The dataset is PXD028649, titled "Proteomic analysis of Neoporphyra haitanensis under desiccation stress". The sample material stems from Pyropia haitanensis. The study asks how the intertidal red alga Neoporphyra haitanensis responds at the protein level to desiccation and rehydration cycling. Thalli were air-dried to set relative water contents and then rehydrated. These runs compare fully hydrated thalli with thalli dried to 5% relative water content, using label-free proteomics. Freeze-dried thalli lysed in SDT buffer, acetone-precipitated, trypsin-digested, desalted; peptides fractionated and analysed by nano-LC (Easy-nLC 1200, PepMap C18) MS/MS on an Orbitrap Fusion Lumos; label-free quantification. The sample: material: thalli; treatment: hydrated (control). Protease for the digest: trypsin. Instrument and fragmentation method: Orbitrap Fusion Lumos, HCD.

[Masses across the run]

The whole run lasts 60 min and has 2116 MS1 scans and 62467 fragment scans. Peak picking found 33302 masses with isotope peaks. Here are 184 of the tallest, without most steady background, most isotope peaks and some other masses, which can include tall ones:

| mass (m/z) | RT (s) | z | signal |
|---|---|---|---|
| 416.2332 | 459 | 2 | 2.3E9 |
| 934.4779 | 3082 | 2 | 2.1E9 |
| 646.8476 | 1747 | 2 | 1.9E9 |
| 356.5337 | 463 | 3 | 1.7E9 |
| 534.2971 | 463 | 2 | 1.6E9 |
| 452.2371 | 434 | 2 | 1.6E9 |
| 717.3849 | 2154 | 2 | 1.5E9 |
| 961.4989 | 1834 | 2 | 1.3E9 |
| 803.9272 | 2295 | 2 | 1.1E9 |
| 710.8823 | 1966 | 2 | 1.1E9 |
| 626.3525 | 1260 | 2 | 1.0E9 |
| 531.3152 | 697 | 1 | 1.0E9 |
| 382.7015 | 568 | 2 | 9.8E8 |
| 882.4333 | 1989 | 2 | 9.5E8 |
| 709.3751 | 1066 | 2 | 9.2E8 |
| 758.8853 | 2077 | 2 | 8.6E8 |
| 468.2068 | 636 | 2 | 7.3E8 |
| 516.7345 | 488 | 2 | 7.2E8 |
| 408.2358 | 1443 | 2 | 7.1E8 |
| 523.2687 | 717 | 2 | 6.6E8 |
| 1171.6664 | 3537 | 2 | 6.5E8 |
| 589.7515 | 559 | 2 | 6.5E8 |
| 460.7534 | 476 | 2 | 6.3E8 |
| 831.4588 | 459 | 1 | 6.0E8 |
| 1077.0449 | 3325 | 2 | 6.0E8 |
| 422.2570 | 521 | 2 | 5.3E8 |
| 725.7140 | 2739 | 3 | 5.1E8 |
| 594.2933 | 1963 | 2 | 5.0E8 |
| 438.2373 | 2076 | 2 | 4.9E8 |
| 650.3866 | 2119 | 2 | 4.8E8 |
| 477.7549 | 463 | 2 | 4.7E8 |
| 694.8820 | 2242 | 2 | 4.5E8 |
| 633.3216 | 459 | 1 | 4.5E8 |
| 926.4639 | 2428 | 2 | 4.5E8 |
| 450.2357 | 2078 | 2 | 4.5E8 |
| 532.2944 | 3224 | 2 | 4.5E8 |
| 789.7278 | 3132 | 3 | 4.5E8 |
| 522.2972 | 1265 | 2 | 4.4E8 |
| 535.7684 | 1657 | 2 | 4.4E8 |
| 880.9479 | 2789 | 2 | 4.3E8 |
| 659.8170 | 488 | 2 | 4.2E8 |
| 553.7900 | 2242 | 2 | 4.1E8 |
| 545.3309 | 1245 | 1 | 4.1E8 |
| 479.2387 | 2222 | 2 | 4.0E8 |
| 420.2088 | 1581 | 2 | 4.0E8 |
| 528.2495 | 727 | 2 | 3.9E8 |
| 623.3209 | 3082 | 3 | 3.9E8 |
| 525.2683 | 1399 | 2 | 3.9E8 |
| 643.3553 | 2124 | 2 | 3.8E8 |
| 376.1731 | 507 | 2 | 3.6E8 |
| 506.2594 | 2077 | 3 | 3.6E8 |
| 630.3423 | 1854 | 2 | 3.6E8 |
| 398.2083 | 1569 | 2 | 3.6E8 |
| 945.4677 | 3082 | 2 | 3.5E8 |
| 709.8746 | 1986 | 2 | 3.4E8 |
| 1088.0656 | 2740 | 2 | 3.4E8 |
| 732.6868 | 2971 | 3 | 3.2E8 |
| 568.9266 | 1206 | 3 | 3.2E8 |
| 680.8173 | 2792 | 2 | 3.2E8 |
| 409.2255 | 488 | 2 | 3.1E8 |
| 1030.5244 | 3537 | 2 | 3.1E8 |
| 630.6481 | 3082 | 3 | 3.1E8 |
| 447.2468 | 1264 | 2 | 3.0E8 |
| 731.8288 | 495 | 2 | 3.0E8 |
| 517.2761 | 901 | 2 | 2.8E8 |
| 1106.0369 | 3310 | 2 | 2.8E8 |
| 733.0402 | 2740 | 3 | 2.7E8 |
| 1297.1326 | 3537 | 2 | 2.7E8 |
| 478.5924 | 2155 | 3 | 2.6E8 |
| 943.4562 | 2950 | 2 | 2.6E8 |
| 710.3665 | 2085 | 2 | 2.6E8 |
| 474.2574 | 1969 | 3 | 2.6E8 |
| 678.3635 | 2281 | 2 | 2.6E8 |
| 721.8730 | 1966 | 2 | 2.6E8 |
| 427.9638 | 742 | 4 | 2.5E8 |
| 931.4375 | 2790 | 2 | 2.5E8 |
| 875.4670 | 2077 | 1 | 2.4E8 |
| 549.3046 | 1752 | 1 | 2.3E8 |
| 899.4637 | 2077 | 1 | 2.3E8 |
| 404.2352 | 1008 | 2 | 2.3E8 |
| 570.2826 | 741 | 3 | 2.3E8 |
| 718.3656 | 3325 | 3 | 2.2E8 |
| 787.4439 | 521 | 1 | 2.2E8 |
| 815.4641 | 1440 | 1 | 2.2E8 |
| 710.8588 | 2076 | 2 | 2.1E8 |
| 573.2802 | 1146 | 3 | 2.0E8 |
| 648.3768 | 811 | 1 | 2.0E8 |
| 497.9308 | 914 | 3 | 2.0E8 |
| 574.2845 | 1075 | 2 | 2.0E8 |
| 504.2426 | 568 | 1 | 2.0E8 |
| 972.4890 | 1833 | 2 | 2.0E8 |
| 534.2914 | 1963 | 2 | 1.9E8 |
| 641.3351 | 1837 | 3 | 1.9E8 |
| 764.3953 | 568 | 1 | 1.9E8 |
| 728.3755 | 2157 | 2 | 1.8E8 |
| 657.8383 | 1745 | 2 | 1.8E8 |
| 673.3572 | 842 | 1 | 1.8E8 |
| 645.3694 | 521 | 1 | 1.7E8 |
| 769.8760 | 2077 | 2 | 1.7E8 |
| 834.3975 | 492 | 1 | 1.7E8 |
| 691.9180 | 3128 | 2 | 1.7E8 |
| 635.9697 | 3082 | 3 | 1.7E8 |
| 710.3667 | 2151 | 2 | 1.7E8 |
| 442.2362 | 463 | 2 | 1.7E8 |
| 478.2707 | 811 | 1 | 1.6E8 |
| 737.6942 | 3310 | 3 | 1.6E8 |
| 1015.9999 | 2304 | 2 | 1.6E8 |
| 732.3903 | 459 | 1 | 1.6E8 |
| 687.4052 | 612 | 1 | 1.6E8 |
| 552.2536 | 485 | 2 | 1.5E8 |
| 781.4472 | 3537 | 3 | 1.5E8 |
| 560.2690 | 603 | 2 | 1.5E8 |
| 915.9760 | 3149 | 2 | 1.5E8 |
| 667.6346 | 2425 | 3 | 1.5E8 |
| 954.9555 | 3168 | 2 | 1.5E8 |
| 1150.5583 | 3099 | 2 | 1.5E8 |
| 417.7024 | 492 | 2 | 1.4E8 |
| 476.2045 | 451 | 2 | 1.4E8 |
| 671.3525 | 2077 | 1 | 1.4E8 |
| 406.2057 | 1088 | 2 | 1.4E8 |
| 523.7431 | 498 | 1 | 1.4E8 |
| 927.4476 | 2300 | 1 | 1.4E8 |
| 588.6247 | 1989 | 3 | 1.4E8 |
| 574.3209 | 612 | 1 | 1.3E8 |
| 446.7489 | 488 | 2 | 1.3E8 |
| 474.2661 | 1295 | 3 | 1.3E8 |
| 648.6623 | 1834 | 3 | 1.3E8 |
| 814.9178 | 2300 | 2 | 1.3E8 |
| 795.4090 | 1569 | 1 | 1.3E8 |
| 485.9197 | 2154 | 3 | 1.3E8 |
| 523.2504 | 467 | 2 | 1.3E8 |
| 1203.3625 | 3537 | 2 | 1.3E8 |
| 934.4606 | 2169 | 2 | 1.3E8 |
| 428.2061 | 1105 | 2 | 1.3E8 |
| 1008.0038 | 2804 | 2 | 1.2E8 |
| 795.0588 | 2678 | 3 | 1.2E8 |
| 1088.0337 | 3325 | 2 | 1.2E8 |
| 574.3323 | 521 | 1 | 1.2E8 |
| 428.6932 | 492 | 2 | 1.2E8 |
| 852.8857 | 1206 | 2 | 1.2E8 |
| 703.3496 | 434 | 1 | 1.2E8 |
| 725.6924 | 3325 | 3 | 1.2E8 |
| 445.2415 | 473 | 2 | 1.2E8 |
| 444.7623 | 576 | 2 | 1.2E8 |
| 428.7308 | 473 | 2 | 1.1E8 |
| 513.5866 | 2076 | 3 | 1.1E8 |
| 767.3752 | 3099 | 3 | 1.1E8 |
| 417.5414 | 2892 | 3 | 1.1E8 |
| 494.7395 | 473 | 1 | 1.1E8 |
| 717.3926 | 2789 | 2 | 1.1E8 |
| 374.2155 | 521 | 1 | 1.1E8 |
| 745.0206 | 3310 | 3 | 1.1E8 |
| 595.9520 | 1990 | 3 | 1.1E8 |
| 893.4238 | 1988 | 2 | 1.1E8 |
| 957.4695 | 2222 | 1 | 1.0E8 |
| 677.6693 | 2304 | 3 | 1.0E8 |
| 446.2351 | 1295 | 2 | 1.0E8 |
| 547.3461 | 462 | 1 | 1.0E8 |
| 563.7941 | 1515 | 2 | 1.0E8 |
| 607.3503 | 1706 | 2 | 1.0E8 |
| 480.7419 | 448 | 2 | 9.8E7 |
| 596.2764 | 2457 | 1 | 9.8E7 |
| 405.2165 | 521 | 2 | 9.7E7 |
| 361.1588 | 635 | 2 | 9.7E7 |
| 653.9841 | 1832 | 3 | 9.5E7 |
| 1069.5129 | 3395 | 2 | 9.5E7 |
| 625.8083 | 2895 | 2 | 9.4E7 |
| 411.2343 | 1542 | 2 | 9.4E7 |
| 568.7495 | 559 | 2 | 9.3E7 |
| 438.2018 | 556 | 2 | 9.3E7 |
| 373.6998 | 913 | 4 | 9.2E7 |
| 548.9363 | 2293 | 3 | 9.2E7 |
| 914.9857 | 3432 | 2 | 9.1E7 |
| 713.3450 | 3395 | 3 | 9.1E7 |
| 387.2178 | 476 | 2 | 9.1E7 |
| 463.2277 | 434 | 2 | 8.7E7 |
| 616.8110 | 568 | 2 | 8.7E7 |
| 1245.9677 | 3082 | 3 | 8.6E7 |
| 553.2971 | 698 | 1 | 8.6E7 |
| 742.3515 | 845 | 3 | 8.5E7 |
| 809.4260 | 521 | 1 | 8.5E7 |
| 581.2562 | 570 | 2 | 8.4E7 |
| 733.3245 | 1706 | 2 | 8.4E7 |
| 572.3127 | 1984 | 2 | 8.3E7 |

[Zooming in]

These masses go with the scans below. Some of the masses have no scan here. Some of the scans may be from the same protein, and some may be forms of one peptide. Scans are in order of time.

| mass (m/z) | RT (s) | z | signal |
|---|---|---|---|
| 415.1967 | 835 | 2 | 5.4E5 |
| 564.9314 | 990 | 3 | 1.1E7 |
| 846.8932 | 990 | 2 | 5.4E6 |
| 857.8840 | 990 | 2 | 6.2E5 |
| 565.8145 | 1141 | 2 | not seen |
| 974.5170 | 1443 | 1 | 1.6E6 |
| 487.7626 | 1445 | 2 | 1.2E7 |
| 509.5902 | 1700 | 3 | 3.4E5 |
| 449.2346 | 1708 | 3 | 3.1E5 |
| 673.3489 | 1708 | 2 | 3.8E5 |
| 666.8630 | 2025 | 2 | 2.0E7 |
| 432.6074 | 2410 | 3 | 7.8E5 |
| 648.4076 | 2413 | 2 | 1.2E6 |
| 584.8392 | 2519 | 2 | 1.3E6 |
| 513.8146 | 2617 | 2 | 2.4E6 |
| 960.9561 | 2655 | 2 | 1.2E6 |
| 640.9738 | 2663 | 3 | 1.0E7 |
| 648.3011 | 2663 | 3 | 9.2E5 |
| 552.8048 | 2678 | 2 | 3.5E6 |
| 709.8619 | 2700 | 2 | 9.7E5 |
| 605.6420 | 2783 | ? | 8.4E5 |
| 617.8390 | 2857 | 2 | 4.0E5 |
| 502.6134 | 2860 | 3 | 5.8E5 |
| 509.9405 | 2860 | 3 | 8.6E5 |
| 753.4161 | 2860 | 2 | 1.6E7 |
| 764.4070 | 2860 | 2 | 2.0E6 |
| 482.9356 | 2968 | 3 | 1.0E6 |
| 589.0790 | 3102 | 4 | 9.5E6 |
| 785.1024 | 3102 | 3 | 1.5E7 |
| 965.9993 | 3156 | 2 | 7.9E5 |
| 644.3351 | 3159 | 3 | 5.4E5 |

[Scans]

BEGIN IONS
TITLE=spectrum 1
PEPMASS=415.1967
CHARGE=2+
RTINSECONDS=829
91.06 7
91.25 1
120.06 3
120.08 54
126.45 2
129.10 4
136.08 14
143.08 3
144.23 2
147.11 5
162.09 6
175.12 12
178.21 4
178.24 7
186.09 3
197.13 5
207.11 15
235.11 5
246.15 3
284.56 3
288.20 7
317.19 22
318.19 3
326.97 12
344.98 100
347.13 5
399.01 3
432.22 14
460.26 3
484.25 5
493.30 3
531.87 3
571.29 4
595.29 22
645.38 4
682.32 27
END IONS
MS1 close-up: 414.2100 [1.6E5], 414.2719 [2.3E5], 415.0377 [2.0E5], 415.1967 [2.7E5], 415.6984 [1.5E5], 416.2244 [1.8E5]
Peptide: FSYDAAR (almost certain, 99%)
Source protein: Uncharacterized protein (I4F81_008470, A0ACC3C7U9, Pyropia yezoensis)
Assignments: 120.08: immonium F, 136.08: immonium Y, 143.08: int. AA, 175.12: y1, 207.11: a2, 235.11: b2, 246.15: y2, 317.19: y3, 432.22: y4, 595.29: y5, 682.32: y6

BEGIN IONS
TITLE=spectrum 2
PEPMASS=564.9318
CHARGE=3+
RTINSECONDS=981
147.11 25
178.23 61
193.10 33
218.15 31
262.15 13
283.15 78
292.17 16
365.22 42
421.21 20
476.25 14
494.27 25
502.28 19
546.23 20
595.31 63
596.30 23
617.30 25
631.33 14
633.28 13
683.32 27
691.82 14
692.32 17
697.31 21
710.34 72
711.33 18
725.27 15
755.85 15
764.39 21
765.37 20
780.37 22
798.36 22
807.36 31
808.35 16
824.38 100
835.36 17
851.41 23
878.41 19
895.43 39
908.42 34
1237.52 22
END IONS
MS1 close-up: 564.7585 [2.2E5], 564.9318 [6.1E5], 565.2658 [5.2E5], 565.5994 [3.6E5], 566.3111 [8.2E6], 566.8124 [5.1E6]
Peptide: FYKEETANDTEFAK (almost certain, 99%)
Source protein: Phosphoglycerate kinase (B0M0U3, Pyropia yezoensis)
Assignments: 147.11: y1, 218.15: y2, 283.15: a2, 292.17: int. YK, 365.22: y3, 476.25: y4-18, 494.27: y4, 595.31: y5, 683.32: y12-17^2+, 691.82: y12^2+, 692.32: y6-18, 697.31: b5, 710.34: y6, 780.37: b6-18, 798.36: b6, 807.36: y7-17, 824.38: y7, 851.41: b7-18, 878.41: y8-17, 895.43: y8, 1237.52: y11-17

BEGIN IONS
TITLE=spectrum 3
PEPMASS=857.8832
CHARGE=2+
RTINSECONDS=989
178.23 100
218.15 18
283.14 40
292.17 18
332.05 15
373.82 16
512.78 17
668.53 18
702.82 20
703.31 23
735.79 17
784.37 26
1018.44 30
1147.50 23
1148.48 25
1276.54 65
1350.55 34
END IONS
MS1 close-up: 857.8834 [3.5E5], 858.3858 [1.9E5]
Peptide: FYKEETANDTEFAK, carrying a sodium ion in place of a proton (+21.982 Da) at an undetermined site (about even, 40%)
Source protein: Phosphoglycerate kinase (B0M0U3, Pyropia yezoensis), if the peptide is right
Assignments: 218.15: y2, 283.14: a2, 702.82: y12^2+, 1018.44: y9, 1147.50: y10, 1276.54: y11, 1350.55: b11

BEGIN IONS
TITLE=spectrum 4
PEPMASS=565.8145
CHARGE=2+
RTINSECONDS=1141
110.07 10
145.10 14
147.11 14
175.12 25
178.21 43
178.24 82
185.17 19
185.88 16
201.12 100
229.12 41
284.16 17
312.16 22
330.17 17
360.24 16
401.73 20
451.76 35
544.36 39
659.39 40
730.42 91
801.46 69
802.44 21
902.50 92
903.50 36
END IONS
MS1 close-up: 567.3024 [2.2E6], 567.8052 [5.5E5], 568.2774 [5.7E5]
Peptide: DLTAADLAGKR (almost certain, 99%)
Source protein: Phosphoglycerate kinase (B0M0U3, Pyropia yezoensis)
Assignments: 175.12: y1, 201.12: a2, 229.12: b2, 312.16: b3-18, 360.24: y3, 451.76: y9^2+, 544.36: y5, 659.39: y6, 730.42: y7, 801.46: y8, 902.50: y9

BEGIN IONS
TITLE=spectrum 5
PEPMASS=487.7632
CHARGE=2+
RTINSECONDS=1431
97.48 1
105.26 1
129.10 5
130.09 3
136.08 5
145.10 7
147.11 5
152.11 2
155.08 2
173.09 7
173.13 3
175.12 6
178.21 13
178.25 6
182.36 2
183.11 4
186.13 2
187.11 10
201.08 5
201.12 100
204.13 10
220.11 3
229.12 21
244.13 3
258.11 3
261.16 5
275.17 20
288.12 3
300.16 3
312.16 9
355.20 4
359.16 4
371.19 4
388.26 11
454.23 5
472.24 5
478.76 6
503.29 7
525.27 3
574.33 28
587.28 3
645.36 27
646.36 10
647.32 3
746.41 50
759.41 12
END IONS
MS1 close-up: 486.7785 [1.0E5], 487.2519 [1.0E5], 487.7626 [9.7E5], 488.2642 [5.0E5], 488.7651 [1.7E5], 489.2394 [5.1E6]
Compared with scan 4, the neutral mass is about 156.10 Da lighter. Recurring here: scan 4's b2. Shifted by that mass: scan 4's y3 to 204.13 (y2 here), y5 to 388.26 (y4 here), y6 to 503.29 (y5 here), y7 to 574.33 (y6 here), y8 to 645.36 (y7 here).
Peptide: DLTAADLAGK (almost certain, 99%)
Source protein: Phosphoglycerate kinase (B0M0U3, Pyropia yezoensis)
Assignments: 129.10: y1-18, 130.09: y1-17, 145.10: int. TA-28, 147.11: y1, 155.08: int. TA-18, 173.09: int. TA, 187.11: y2-17, 201.12: a2, 204.13: y2, 229.12: b2, 244.13: int. TAA, 258.11: int. AAD, 275.17: y3, 312.16: b3-18, 359.16: int. TAAD, 371.19: int. AADL, 388.26: y4, 454.23: b5-18, 472.24: b5, 478.76: precursor-18^2+, 503.29: y5, 574.33: y6, 587.28: b6, 645.36: y7, 746.41: y8

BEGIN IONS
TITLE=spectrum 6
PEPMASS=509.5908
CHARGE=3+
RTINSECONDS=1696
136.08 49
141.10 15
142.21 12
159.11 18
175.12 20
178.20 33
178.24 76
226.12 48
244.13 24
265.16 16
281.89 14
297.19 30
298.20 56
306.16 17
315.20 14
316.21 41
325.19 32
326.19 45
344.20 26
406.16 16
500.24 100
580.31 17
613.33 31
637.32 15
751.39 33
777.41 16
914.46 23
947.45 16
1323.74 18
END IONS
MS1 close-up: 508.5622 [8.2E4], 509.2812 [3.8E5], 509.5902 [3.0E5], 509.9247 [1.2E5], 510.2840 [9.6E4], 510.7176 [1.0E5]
Peptide: HEVTLGNYIGHMR (almost certain, 99%)
Source protein: Uncharacterized protein (I4F81_008470, A0ACC3C7U9, Pyropia yezoensis)
Assignments: 136.08: immonium Y, 175.12: y1, 306.16: y2, 500.24: y4, 580.31: b5, 613.33: y5, 637.32: b6, 751.39: b7, 947.45: y8

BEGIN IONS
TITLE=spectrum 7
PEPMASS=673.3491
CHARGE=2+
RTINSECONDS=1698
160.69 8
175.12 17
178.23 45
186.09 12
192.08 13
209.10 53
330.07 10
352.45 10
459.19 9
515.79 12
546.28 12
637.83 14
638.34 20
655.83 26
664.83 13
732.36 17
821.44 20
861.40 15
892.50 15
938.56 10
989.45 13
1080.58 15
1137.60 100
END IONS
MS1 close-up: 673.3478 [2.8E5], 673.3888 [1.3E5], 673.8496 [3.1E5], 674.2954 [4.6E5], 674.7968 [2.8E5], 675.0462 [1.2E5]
Peptide: AHGSTAGVTEFLR (almost certain, 99%)
Source protein: Phosphoglycerate kinase (B0M0U3, Pyropia yezoensis)
Assignments: 175.12: y1, 209.10: b2, 637.83: y12^2+, 638.34: y12^2+ isotope, 664.83: precursor-17^2+, 821.44: y7, 892.50: y8, 1080.58: y10, 1137.60: y11

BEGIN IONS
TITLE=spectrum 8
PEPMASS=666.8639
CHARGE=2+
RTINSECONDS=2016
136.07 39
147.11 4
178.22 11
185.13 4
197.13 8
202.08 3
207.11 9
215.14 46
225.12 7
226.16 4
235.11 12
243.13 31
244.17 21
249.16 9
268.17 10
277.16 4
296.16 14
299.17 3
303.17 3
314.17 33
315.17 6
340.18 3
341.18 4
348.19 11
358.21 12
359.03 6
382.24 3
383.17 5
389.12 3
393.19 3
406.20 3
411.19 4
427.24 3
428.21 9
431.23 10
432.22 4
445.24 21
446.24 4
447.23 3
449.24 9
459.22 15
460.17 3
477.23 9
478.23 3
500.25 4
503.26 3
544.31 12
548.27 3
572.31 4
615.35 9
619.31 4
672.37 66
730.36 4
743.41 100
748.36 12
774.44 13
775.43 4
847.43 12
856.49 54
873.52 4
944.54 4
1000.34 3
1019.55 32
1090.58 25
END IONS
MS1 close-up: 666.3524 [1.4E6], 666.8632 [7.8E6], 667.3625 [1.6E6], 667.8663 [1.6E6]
Peptide: ELAYLAGAVSNPK (almost certain, 99%)
Source protein: Phosphoglycerate kinase (B0M0U3, Pyropia yezoensis)
Assignments: 136.07: immonium Y, 147.11: y1, 185.13: int. LA, 202.08: int. SN, 207.11: int. AY-28, 215.14: a2, 225.12: b2-18, 226.16: y2-18, 235.11: int. AY, 243.13: b2, 244.17: y2, 249.16: int. YL-28, 277.16: int. YL, 296.16: b3-18, 299.17: y6-18^2+, 314.17: b3, 341.18: y3-17, 348.19: int. LAY, 358.21: y3, 428.21: y4-17, 445.24: y4, 459.22: b4-18, 477.23: b4, 544.31: y5, 572.31: b5-18, 615.35: y6, 672.37: y7, 743.41: y8, 856.49: y9, 1019.55: y10, 1090.58: y11

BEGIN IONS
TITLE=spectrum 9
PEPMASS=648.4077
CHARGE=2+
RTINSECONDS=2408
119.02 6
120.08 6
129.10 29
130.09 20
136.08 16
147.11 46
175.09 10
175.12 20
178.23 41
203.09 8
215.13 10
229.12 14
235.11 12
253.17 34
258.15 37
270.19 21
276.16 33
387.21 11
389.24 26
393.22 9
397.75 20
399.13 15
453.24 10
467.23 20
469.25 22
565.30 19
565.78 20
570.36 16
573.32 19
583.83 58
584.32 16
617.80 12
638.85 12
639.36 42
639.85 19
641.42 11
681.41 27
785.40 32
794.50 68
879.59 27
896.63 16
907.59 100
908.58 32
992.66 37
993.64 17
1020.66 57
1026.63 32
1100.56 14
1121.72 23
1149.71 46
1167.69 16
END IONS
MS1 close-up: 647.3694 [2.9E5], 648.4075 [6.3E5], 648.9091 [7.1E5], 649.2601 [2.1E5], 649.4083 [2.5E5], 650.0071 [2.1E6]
Peptide: LRPSVAGLLLEK (almost certain, 99%)
Source protein: Phosphoglycerate kinase (B0M0U3, Pyropia yezoensis)
Assignments: 129.10: y1-18, 130.09: y1-17, 147.11: y1, 253.17: b2-17, 258.15: y2-18, 270.19: b2, 276.16: y2, 389.24: y3, 397.75: b8^2+, 681.41: b7, 794.50: b8, 879.59: a9, 907.59: b9, 1020.66: b10, 1026.63: y10, 1121.72: a11, 1149.71: b11

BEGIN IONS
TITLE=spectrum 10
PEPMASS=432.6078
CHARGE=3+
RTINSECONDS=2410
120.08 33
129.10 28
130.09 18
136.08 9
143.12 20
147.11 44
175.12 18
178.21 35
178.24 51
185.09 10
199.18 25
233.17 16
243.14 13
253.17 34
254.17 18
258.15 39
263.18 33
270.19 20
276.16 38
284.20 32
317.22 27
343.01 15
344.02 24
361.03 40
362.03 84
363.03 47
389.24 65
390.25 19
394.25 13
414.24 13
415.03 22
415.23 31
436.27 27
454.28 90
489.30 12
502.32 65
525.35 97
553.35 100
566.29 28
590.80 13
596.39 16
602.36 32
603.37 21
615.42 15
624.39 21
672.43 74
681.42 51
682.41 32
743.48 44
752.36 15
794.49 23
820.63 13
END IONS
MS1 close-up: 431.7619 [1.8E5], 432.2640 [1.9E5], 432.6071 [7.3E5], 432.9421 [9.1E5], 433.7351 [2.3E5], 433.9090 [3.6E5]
The same neutral mass as scan 9, at another charge and at about the same time. Shared peaks include scan 9's b2, b7, b8, y1, y2 and y3.
Peptide: LRPSVAGLLLEK (almost certain, 99%)
Source protein: Phosphoglycerate kinase (B0M0U3, Pyropia yezoensis)
Assignments: 129.10: y1-18, 130.09: y1-17, 147.11: y1, 175.12: b3-18^2+, 253.17: b2-17, 258.15: y2-18, 270.19: b2, 276.16: y2, 284.20: int. GLL, 389.24: y3, 436.27: b4-18, 454.28: b4, 502.32: y4, 525.35: a5, 553.35: b5, 615.42: y5, 624.39: b6, 672.43: y6, 681.42: b7, 743.48: y7, 794.49: b8

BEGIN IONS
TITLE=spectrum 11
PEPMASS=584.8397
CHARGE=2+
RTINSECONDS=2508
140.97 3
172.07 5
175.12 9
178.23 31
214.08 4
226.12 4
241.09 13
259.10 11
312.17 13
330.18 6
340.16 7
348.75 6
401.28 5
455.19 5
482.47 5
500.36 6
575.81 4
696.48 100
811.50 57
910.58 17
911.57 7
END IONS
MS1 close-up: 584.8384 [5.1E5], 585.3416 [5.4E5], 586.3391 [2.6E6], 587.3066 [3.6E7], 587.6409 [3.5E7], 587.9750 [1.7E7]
Peptide: GGGSVDPVVLLR (almost certain, 99%)
Source protein: Uncharacterized protein (I4F81_008470, A0ACC3C7U9, Pyropia yezoensis)
Assignments: 172.07: b3, 175.12: y1, 241.09: b4-18, 259.10: b4, 340.16: b5-18, 348.75: y6^2+, 401.28: y3, 455.19: b6-18, 500.36: y4, 696.48: y6, 811.50: y7, 910.58: y8

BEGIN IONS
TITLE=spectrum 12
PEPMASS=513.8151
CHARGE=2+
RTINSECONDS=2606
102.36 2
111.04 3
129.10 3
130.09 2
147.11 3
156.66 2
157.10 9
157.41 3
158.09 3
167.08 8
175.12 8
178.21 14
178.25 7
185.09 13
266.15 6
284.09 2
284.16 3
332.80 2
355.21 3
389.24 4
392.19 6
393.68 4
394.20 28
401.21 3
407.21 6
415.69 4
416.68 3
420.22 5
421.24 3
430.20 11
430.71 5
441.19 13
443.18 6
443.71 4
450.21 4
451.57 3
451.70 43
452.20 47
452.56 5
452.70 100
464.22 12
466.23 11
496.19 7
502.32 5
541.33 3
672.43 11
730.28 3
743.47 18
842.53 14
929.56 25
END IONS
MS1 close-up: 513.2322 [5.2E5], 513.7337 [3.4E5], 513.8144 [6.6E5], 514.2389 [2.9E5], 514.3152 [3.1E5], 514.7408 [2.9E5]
Compared with scan 10, this peptide measures about 269.19 Da lighter. Shared peaks include scan 10's y1, y3, y4, y6 and y7. Shifted by that mass: scan 10's b4 to 185.09 (b2 here), b5 to 284.16 (b3 here).
Peptide: PSVAGLLLEK (almost certain, 99%)
Source protein: Phosphoglycerate kinase (B0M0U3, Pyropia yezoensis)
Assignments: 129.10: y1-18, 130.09: y1-17, 147.11: y1, 157.10: a2, 167.08: b2-18, 185.09: b2, 266.15: b3-18, 284.16: b3, 389.24: y3, 502.32: y4, 672.43: y6, 743.47: y7, 842.53: y8, 929.56: y9

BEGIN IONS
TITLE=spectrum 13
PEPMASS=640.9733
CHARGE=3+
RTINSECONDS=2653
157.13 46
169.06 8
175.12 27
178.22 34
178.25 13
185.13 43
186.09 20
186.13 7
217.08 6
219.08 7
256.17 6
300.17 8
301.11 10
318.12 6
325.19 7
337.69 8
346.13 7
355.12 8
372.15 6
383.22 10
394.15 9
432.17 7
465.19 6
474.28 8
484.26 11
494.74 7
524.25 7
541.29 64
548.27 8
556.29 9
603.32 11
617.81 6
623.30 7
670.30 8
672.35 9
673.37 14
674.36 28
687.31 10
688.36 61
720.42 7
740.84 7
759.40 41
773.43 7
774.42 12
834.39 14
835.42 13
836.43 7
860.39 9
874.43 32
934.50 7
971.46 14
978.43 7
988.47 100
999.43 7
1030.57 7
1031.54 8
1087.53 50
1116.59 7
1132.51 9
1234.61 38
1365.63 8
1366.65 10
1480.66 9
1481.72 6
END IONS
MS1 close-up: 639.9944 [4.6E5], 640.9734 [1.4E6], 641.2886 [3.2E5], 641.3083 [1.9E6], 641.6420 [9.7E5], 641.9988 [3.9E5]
Peptide: LAANADMFVNDAFGTAHR (almost certain, 99%)
Source protein: Phosphoglycerate kinase (B0M0U3, Pyropia yezoensis)
Assignments: 157.13: a2, 175.12: y1, 185.13: b2, 186.09: int. AN, 256.17: b3, 318.12: int. ADM, 372.15: int. ANAD, 383.22: y3, 394.15: int. DMF, 484.26: y4, 494.74: y9^2+, 524.25: y5-17, 541.29: y5, 556.29: b6, 617.81: y11^2+, 670.30: b7-17, 687.31: b7, 688.36: y6, 740.84: y13^2+, 759.40: y7, 834.39: b8, 860.39: y16-17^2+, 874.43: y8, 971.46: y9-17, 988.47: y9, 1087.53: y10, 1234.61: y11, 1365.63: y12, 1480.66: y13

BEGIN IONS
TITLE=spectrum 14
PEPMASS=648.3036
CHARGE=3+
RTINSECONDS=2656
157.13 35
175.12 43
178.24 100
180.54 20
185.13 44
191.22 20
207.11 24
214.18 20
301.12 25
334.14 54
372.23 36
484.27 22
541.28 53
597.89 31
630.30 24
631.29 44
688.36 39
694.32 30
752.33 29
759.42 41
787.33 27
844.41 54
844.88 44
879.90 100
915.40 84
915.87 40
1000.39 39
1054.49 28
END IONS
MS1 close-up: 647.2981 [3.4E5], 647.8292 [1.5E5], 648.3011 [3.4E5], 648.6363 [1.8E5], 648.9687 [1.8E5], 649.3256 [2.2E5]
Peptide: LAANADMFVNDAFGTAHR, carrying a sodium ion in place of a proton (+21.982 Da) at an undetermined site (about even, 40%)
Source protein: Phosphoglycerate kinase (B0M0U3, Pyropia yezoensis), if the peptide is right
Assignments: 157.13: a2, 175.12: y1, 185.13: b2, 301.12: int. NAD, 484.27: y4, 541.28: y5, 688.36: y6, 694.32: y12^2+, 787.33: y14^2+, 879.90: y16^2+, 915.40: y17^2+

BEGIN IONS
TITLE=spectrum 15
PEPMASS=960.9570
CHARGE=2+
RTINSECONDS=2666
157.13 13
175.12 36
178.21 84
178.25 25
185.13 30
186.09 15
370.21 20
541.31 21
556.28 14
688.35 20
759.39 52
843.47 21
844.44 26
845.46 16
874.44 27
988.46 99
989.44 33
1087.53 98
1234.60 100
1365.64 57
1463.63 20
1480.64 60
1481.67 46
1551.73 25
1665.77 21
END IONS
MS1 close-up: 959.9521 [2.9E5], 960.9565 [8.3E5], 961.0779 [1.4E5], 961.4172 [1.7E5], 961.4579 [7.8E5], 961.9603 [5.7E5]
The same neutral mass as scan 13, in a different charge state and at about the same time. Recurring here: scan 13's y1, y6, y7, y9, y10, y11, y12 and y13.
Peptide: LAANADMFVNDAFGTAHR (almost certain, 99%)
Source protein: Phosphoglycerate kinase (B0M0U3, Pyropia yezoensis)
Assignments: 157.13: a2, 175.12: y1, 185.13: b2, 186.09: int. AN, 370.21: b4, 556.28: b6, 688.35: y6, 759.39: y7, 988.46: y9, 1087.53: y10, 1234.60: y11, 1365.64: y12, 1463.63: y13-17, 1480.64: y13, 1551.73: y14, 1665.77: y15

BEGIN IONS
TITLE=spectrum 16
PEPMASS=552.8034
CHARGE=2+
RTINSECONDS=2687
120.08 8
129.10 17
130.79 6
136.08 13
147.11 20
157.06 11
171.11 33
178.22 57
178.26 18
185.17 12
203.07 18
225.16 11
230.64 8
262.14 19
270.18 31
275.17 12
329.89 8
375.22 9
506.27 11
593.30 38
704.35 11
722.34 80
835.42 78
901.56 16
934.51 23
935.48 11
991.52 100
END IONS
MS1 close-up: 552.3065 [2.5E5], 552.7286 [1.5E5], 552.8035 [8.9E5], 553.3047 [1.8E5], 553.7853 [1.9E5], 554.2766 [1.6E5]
Peptide: IGVIESMLDK (almost certain, 99%)
Source protein: Phosphoglycerate kinase (B0M0U3, Pyropia yezoensis)
Assignments: 129.10: y1-18, 147.11: y1, 171.11: b2, 262.14: y2, 270.18: b3, 375.22: y3, 506.27: y4, 593.30: y5, 722.34: y6, 835.42: y7, 991.52: y9

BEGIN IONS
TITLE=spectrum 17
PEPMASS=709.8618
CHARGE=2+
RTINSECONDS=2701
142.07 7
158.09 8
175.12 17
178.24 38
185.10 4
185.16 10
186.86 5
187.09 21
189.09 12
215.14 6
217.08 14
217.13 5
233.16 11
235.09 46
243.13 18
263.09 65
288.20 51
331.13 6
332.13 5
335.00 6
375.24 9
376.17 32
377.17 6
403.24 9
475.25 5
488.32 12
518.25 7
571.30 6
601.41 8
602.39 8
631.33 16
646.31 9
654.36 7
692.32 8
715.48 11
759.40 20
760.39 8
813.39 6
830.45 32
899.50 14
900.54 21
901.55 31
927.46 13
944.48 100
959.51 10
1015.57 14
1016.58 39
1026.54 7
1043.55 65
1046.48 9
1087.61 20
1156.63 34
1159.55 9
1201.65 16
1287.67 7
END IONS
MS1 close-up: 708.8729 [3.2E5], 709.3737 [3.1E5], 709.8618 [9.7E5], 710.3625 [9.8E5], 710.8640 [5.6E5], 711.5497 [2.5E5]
Peptide: MMLVNAQLDDIR (almost certain, 99%)
Source protein: Uncharacterized protein (I4F81_008470, A0ACC3C7U9, Pyropia yezoensis)
Assignments: 158.09: y1-17, 175.12: y1, 235.09: a2, 263.09: b2, 288.20: y2, 376.17: b3, 403.24: y3, 475.25: b4, 518.25: y4, 631.33: y5, 759.40: y6, 830.45: y7, 927.46: y8-17, 944.48: y8, 1026.54: y9-17, 1043.55: y9, 1156.63: y10, 1287.67: y11

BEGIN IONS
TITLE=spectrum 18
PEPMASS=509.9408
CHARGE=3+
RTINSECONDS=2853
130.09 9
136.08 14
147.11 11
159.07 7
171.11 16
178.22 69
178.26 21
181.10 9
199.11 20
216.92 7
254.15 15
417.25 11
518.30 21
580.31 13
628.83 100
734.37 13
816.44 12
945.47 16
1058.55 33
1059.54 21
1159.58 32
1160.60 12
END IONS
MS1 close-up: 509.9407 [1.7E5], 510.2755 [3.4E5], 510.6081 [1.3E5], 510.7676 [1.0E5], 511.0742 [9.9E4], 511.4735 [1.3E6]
Peptide: ASIPTIEYLTAAGAK + a sodium ion in place of a proton (+21.982 Da) (site open) (highly likely, 90%)
Source protein: Phosphoglycerate kinase (B0M0U3, Pyropia yezoensis)
Assignments: 130.09: y1-17, 136.08: immonium Y, 147.11: y1, 159.07: b2, 171.11: int. PT-28, 181.10: int. PT-18, 199.11: int. PT, 254.15: b3-18, 417.25: y5, 518.30: y6, 580.31: y11^2+, 628.83: y12^2+, 734.37: b7, 945.47: y9, 1058.55: y10, 1159.58: y11

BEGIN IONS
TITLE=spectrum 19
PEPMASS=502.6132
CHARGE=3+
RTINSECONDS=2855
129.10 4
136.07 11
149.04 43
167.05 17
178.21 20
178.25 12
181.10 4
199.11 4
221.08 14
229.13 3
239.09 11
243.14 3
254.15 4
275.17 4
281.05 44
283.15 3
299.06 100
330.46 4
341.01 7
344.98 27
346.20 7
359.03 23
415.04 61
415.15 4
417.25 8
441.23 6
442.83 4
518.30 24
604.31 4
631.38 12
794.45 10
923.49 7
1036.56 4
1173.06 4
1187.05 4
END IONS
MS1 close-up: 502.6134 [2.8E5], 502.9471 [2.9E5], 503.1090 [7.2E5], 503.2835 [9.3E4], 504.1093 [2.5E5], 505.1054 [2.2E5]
Compared with scan 18, the neutral mass is about 21.98 Da lighter. Shared peaks include that scan's y5 and y6. Moved by the same mass: that scan's y9 to 923.49, y10 to 1036.56.
Peptide: ASIPTIEYLTAAGAK (almost certain, 99%)
Source protein: Phosphoglycerate kinase (B0M0U3, Pyropia yezoensis)
Assignments: 129.10: y1-18, 136.07: immonium Y, 254.15: b3-18, 275.17: y3, 346.20: y4, 417.25: y5, 518.30: y6, 631.38: y7, 794.45: y8, 923.49: y9, 1036.56: y10

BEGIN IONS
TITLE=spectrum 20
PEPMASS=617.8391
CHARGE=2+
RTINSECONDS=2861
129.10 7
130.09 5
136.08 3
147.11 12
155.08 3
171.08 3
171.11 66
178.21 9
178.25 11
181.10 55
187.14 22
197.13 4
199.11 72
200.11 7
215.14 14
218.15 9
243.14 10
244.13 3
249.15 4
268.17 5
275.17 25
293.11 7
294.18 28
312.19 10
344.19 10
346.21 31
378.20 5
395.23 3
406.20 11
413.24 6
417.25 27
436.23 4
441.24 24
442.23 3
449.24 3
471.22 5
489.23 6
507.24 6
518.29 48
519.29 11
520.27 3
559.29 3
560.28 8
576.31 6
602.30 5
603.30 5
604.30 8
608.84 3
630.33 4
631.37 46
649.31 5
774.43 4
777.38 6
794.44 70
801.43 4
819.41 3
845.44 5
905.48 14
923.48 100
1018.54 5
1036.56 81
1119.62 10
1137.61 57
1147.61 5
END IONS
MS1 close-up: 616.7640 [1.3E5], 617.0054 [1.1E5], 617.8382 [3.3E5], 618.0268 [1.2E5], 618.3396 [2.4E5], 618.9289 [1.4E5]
Against scan 19, the neutral mass is about 271.15 Da lighter. The peaks in common include scan 19's y3, y4, y5, y6, y7, y8, y9 and y10.
Peptide: PTIEYLTAAGAK (almost certain, 99%)
Source protein: Phosphoglycerate kinase (B0M0U3, Pyropia yezoensis)
Assignments: 129.10: y1-18, 130.09: y1-17, 136.08: immonium Y, 147.11: y1, 171.11: a2, 181.10: b2-18, 187.14: int. TI-28, 197.13: int. TI-18, 199.11: b2, 215.14: int. TI, 218.15: y2, 243.14: int. IE, 275.17: y3, 293.11: int. EY, 294.18: b3-18, 312.19: b3, 346.21: y4, 378.20: int. YLT, 406.20: int. IEY, 413.24: a4, 417.25: y5, 441.24: b4, 449.24: int. YLTA, 507.24: int. TIEY, 518.29: y6, 604.30: b5, 608.84: precursor-18^2+, 631.37: y7, 794.44: y8, 905.48: y9-18, 923.48: y9, 1018.54: y10-18, 1036.56: y10, 1119.62: y11-18, 1137.61: y11

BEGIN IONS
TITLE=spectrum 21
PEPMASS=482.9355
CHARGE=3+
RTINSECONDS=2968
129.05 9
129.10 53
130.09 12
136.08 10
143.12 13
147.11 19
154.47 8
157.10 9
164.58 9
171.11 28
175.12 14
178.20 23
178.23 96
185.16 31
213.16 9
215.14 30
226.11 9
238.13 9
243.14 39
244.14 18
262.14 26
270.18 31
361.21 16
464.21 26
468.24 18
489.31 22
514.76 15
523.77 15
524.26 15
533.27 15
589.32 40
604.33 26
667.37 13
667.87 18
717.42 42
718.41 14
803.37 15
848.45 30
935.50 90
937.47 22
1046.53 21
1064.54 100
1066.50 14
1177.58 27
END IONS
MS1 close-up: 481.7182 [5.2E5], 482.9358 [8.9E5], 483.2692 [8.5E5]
Compared with scan 16, this peptide measures about 342.19 Da heavier. Recurring here: that scan's b2, b3, y1 and y2. Moved by the same mass: that scan's y3 to 717.42 (y6 here), y4 to 848.45 (y7 here), y5 to 935.50 (y8 here), y6 to 1064.54 (y9 here).
Peptide: IGVIESMLDKVDK (almost certain, 99%)
Source protein: Phosphoglycerate kinase (B0M0U3, Pyropia yezoensis)
Assignments: 129.10: y1-18, 130.09: y1-17, 143.12: a2, 147.11: y1, 157.10: int. GV, 171.11: b2, 185.16: int. VI-28, 213.16: int. VI, 215.14: int. IE-28, 243.14: int. IE, 244.14: y2-18, 262.14: y2, 270.18: b3, 361.21: y3, 468.24: y8^2+, 489.31: y4, 523.77: y9-18^2+, 524.26: y9-17^2+, 589.32: y10^2+, 604.33: y5, 667.37: y12^2+, 667.87: y12^2+ isotope, 717.42: y6, 848.45: y7, 935.50: y8, 1046.53: y9-18, 1064.54: y9

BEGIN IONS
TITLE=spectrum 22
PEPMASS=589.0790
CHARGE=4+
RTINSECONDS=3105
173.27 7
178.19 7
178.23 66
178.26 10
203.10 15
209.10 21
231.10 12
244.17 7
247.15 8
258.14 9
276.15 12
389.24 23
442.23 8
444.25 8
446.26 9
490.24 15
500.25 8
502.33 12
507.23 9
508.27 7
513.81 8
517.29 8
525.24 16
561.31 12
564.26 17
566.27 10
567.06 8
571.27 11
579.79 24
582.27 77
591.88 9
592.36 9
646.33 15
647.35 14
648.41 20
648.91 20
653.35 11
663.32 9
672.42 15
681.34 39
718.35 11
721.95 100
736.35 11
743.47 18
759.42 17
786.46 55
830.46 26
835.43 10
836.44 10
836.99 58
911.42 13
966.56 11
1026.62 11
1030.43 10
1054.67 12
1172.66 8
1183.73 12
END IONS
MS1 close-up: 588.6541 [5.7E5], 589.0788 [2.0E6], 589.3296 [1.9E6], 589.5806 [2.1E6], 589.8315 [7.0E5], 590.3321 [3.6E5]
Relative to scan 10, this peptide measures about 1057.49 Da heavier. Recurring here: that scan's y2, y3, y4, y6 and y7.
Peptide: AHGSTAGVTEFLRPSVAGLLLEK (almost certain, 99%)
Source protein: Phosphoglycerate kinase (B0M0U3, Pyropia yezoensis)
Assignments: 203.10: int. TE-28, 209.10: b2, 231.10: int. TE, 258.14: y2-18, 276.15: y2, 389.24: y3, 502.33: y4, 507.23: b6-18, 513.81: y10^2+, 525.24: b6, 564.26: b7-18, 582.27: b7, 648.41: y12^2+, 648.91: y12^2+ isotope, 663.32: b8-18, 672.42: y6, 681.34: b8, 721.95: y13^2+, 743.47: y7, 786.46: y14^2+, 836.99: y15^2+, 911.42: b10, 1026.62: y10

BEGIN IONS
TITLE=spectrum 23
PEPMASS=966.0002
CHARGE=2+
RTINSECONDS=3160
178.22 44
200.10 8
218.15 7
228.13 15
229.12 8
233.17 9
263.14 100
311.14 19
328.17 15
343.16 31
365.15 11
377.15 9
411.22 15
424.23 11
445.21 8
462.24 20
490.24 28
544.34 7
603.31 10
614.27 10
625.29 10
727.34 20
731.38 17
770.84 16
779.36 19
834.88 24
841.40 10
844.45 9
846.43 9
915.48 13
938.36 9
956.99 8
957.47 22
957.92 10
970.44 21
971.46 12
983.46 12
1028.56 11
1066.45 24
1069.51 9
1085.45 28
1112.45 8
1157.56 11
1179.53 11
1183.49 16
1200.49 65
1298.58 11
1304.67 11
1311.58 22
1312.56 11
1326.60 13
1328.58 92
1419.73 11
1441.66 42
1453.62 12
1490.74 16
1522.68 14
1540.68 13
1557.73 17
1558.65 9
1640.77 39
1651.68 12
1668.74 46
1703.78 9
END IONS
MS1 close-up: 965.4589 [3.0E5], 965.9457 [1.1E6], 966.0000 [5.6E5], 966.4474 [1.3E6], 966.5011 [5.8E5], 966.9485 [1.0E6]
Peptide: QAQLADFELAINQAAEAK (highly likely, 90%)
Source protein: Uncharacterized protein (I4F81_008470, A0ACC3C7U9, Pyropia yezoensis)
Assignments: 200.10: b2, 218.15: y2, 311.14: b3-17, 328.17: b3, 844.45: y8, 915.48: y9, 956.99: precursor-18^2+, 957.47: precursor-17^2+, 1028.56: y10, 1069.51: b10-18, 1304.67: y12, 1419.73: y13, 1490.74: y14

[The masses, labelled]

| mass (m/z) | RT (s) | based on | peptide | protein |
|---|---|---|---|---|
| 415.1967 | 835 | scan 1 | FSYDAAR | Uncharacterized protein (A0ACC3C7U9) |
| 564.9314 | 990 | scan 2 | FYKEETANDTEFAK | Phosphoglycerate kinase (B0M0U3) |
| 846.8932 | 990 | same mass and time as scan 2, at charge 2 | FYKEETANDTEFAK | Phosphoglycerate kinase (B0M0U3) |
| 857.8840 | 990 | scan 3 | FYKEETANDTEFAK and a sodium ion in place of a proton (+21.982 Da), position not fixed by the fragments (only a guess) | Phosphoglycerate kinase (B0M0U3), if the peptide is right |
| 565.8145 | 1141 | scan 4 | DLTAADLAGKR | Phosphoglycerate kinase (B0M0U3) |
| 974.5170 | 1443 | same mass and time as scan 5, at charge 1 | DLTAADLAGK | Phosphoglycerate kinase (B0M0U3) |
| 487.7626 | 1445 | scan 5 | DLTAADLAGK | Phosphoglycerate kinase (B0M0U3) |
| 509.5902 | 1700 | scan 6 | HEVTLGNYIGHMR | Uncharacterized protein (A0ACC3C7U9) |
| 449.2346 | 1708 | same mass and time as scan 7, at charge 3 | AHGSTAGVTEFLR | Phosphoglycerate kinase (B0M0U3) |
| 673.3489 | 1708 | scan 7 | AHGSTAGVTEFLR | Phosphoglycerate kinase (B0M0U3) |
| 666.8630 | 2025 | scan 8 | ELAYLAGAVSNPK | Phosphoglycerate kinase (B0M0U3) |
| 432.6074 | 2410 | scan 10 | LRPSVAGLLLEK | Phosphoglycerate kinase (B0M0U3) |
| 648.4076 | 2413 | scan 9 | LRPSVAGLLLEK | Phosphoglycerate kinase (B0M0U3) |
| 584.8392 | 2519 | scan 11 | GGGSVDPVVLLR | Uncharacterized protein (A0ACC3C7U9) |
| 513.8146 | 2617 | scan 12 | PSVAGLLLEK | Phosphoglycerate kinase (B0M0U3) |
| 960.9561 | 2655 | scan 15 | LAANADMFVNDAFGTAHR | Phosphoglycerate kinase (B0M0U3) |
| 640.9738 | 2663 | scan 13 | LAANADMFVNDAFGTAHR | Phosphoglycerate kinase (B0M0U3) |
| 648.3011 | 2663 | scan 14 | LAANADMFVNDAFGTAHR and a sodium ion in place of a proton (+21.982 Da), position not fixed by the fragments (only a guess) | Phosphoglycerate kinase (B0M0U3), if the peptide is right |
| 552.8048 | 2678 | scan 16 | IGVIESMLDK | Phosphoglycerate kinase (B0M0U3) |
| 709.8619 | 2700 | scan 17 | MMLVNAQLDDIR | Uncharacterized protein (A0ACC3C7U9) |
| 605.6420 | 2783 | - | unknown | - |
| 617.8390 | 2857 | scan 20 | PTIEYLTAAGAK | Phosphoglycerate kinase (B0M0U3) |
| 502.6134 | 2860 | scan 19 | ASIPTIEYLTAAGAK | Phosphoglycerate kinase (B0M0U3) |
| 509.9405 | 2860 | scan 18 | ASIPTIEYLTAAGAK with a sodium ion in place of a proton (+21.982 Da) (unlocalised) | Phosphoglycerate kinase (B0M0U3) |
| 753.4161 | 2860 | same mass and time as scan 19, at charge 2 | ASIPTIEYLTAAGAK | Phosphoglycerate kinase (B0M0U3) |
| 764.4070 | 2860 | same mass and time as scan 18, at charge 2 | ASIPTIEYLTAAGAK plus a sodium ion in place of a proton (+21.982 Da), site not determined | Phosphoglycerate kinase (B0M0U3) |
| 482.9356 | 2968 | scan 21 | IGVIESMLDKVDK | Phosphoglycerate kinase (B0M0U3) |
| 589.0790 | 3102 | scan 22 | AHGSTAGVTEFLRPSVAGLLLEK | Phosphoglycerate kinase (B0M0U3) |
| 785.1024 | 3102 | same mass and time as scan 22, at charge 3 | AHGSTAGVTEFLRPSVAGLLLEK | Phosphoglycerate kinase (B0M0U3) |
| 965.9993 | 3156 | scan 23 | QAQLADFELAINQAAEAK | Uncharacterized protein (A0ACC3C7U9) |
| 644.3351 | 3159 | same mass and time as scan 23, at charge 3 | QAQLADFELAINQAAEAK | Uncharacterized protein (A0ACC3C7U9) |

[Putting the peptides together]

- Scans 1, 6, 11, 17 and 23: 5 peptides of Uncharacterized protein (I4F81_008470, A0ACC3C7U9, Pyropia yezoensis). These scans cover residues 285-297, 415-421, 542-553, 559-576 and 655-666 of its 709 residues.
- Scans 2, 4, 5, 7, 8, 9, 10, 12, 13, 15, 16, 18, 19, 20, 21 and 22: 13 peptides of Phosphoglycerate kinase (B0M0U3, Pyropia yezoensis). These scans cover residues 65-75, 99-113, 179-192, 194-247 and 263-275 of its 457 residues. Scans 3 and 14 may belong here too.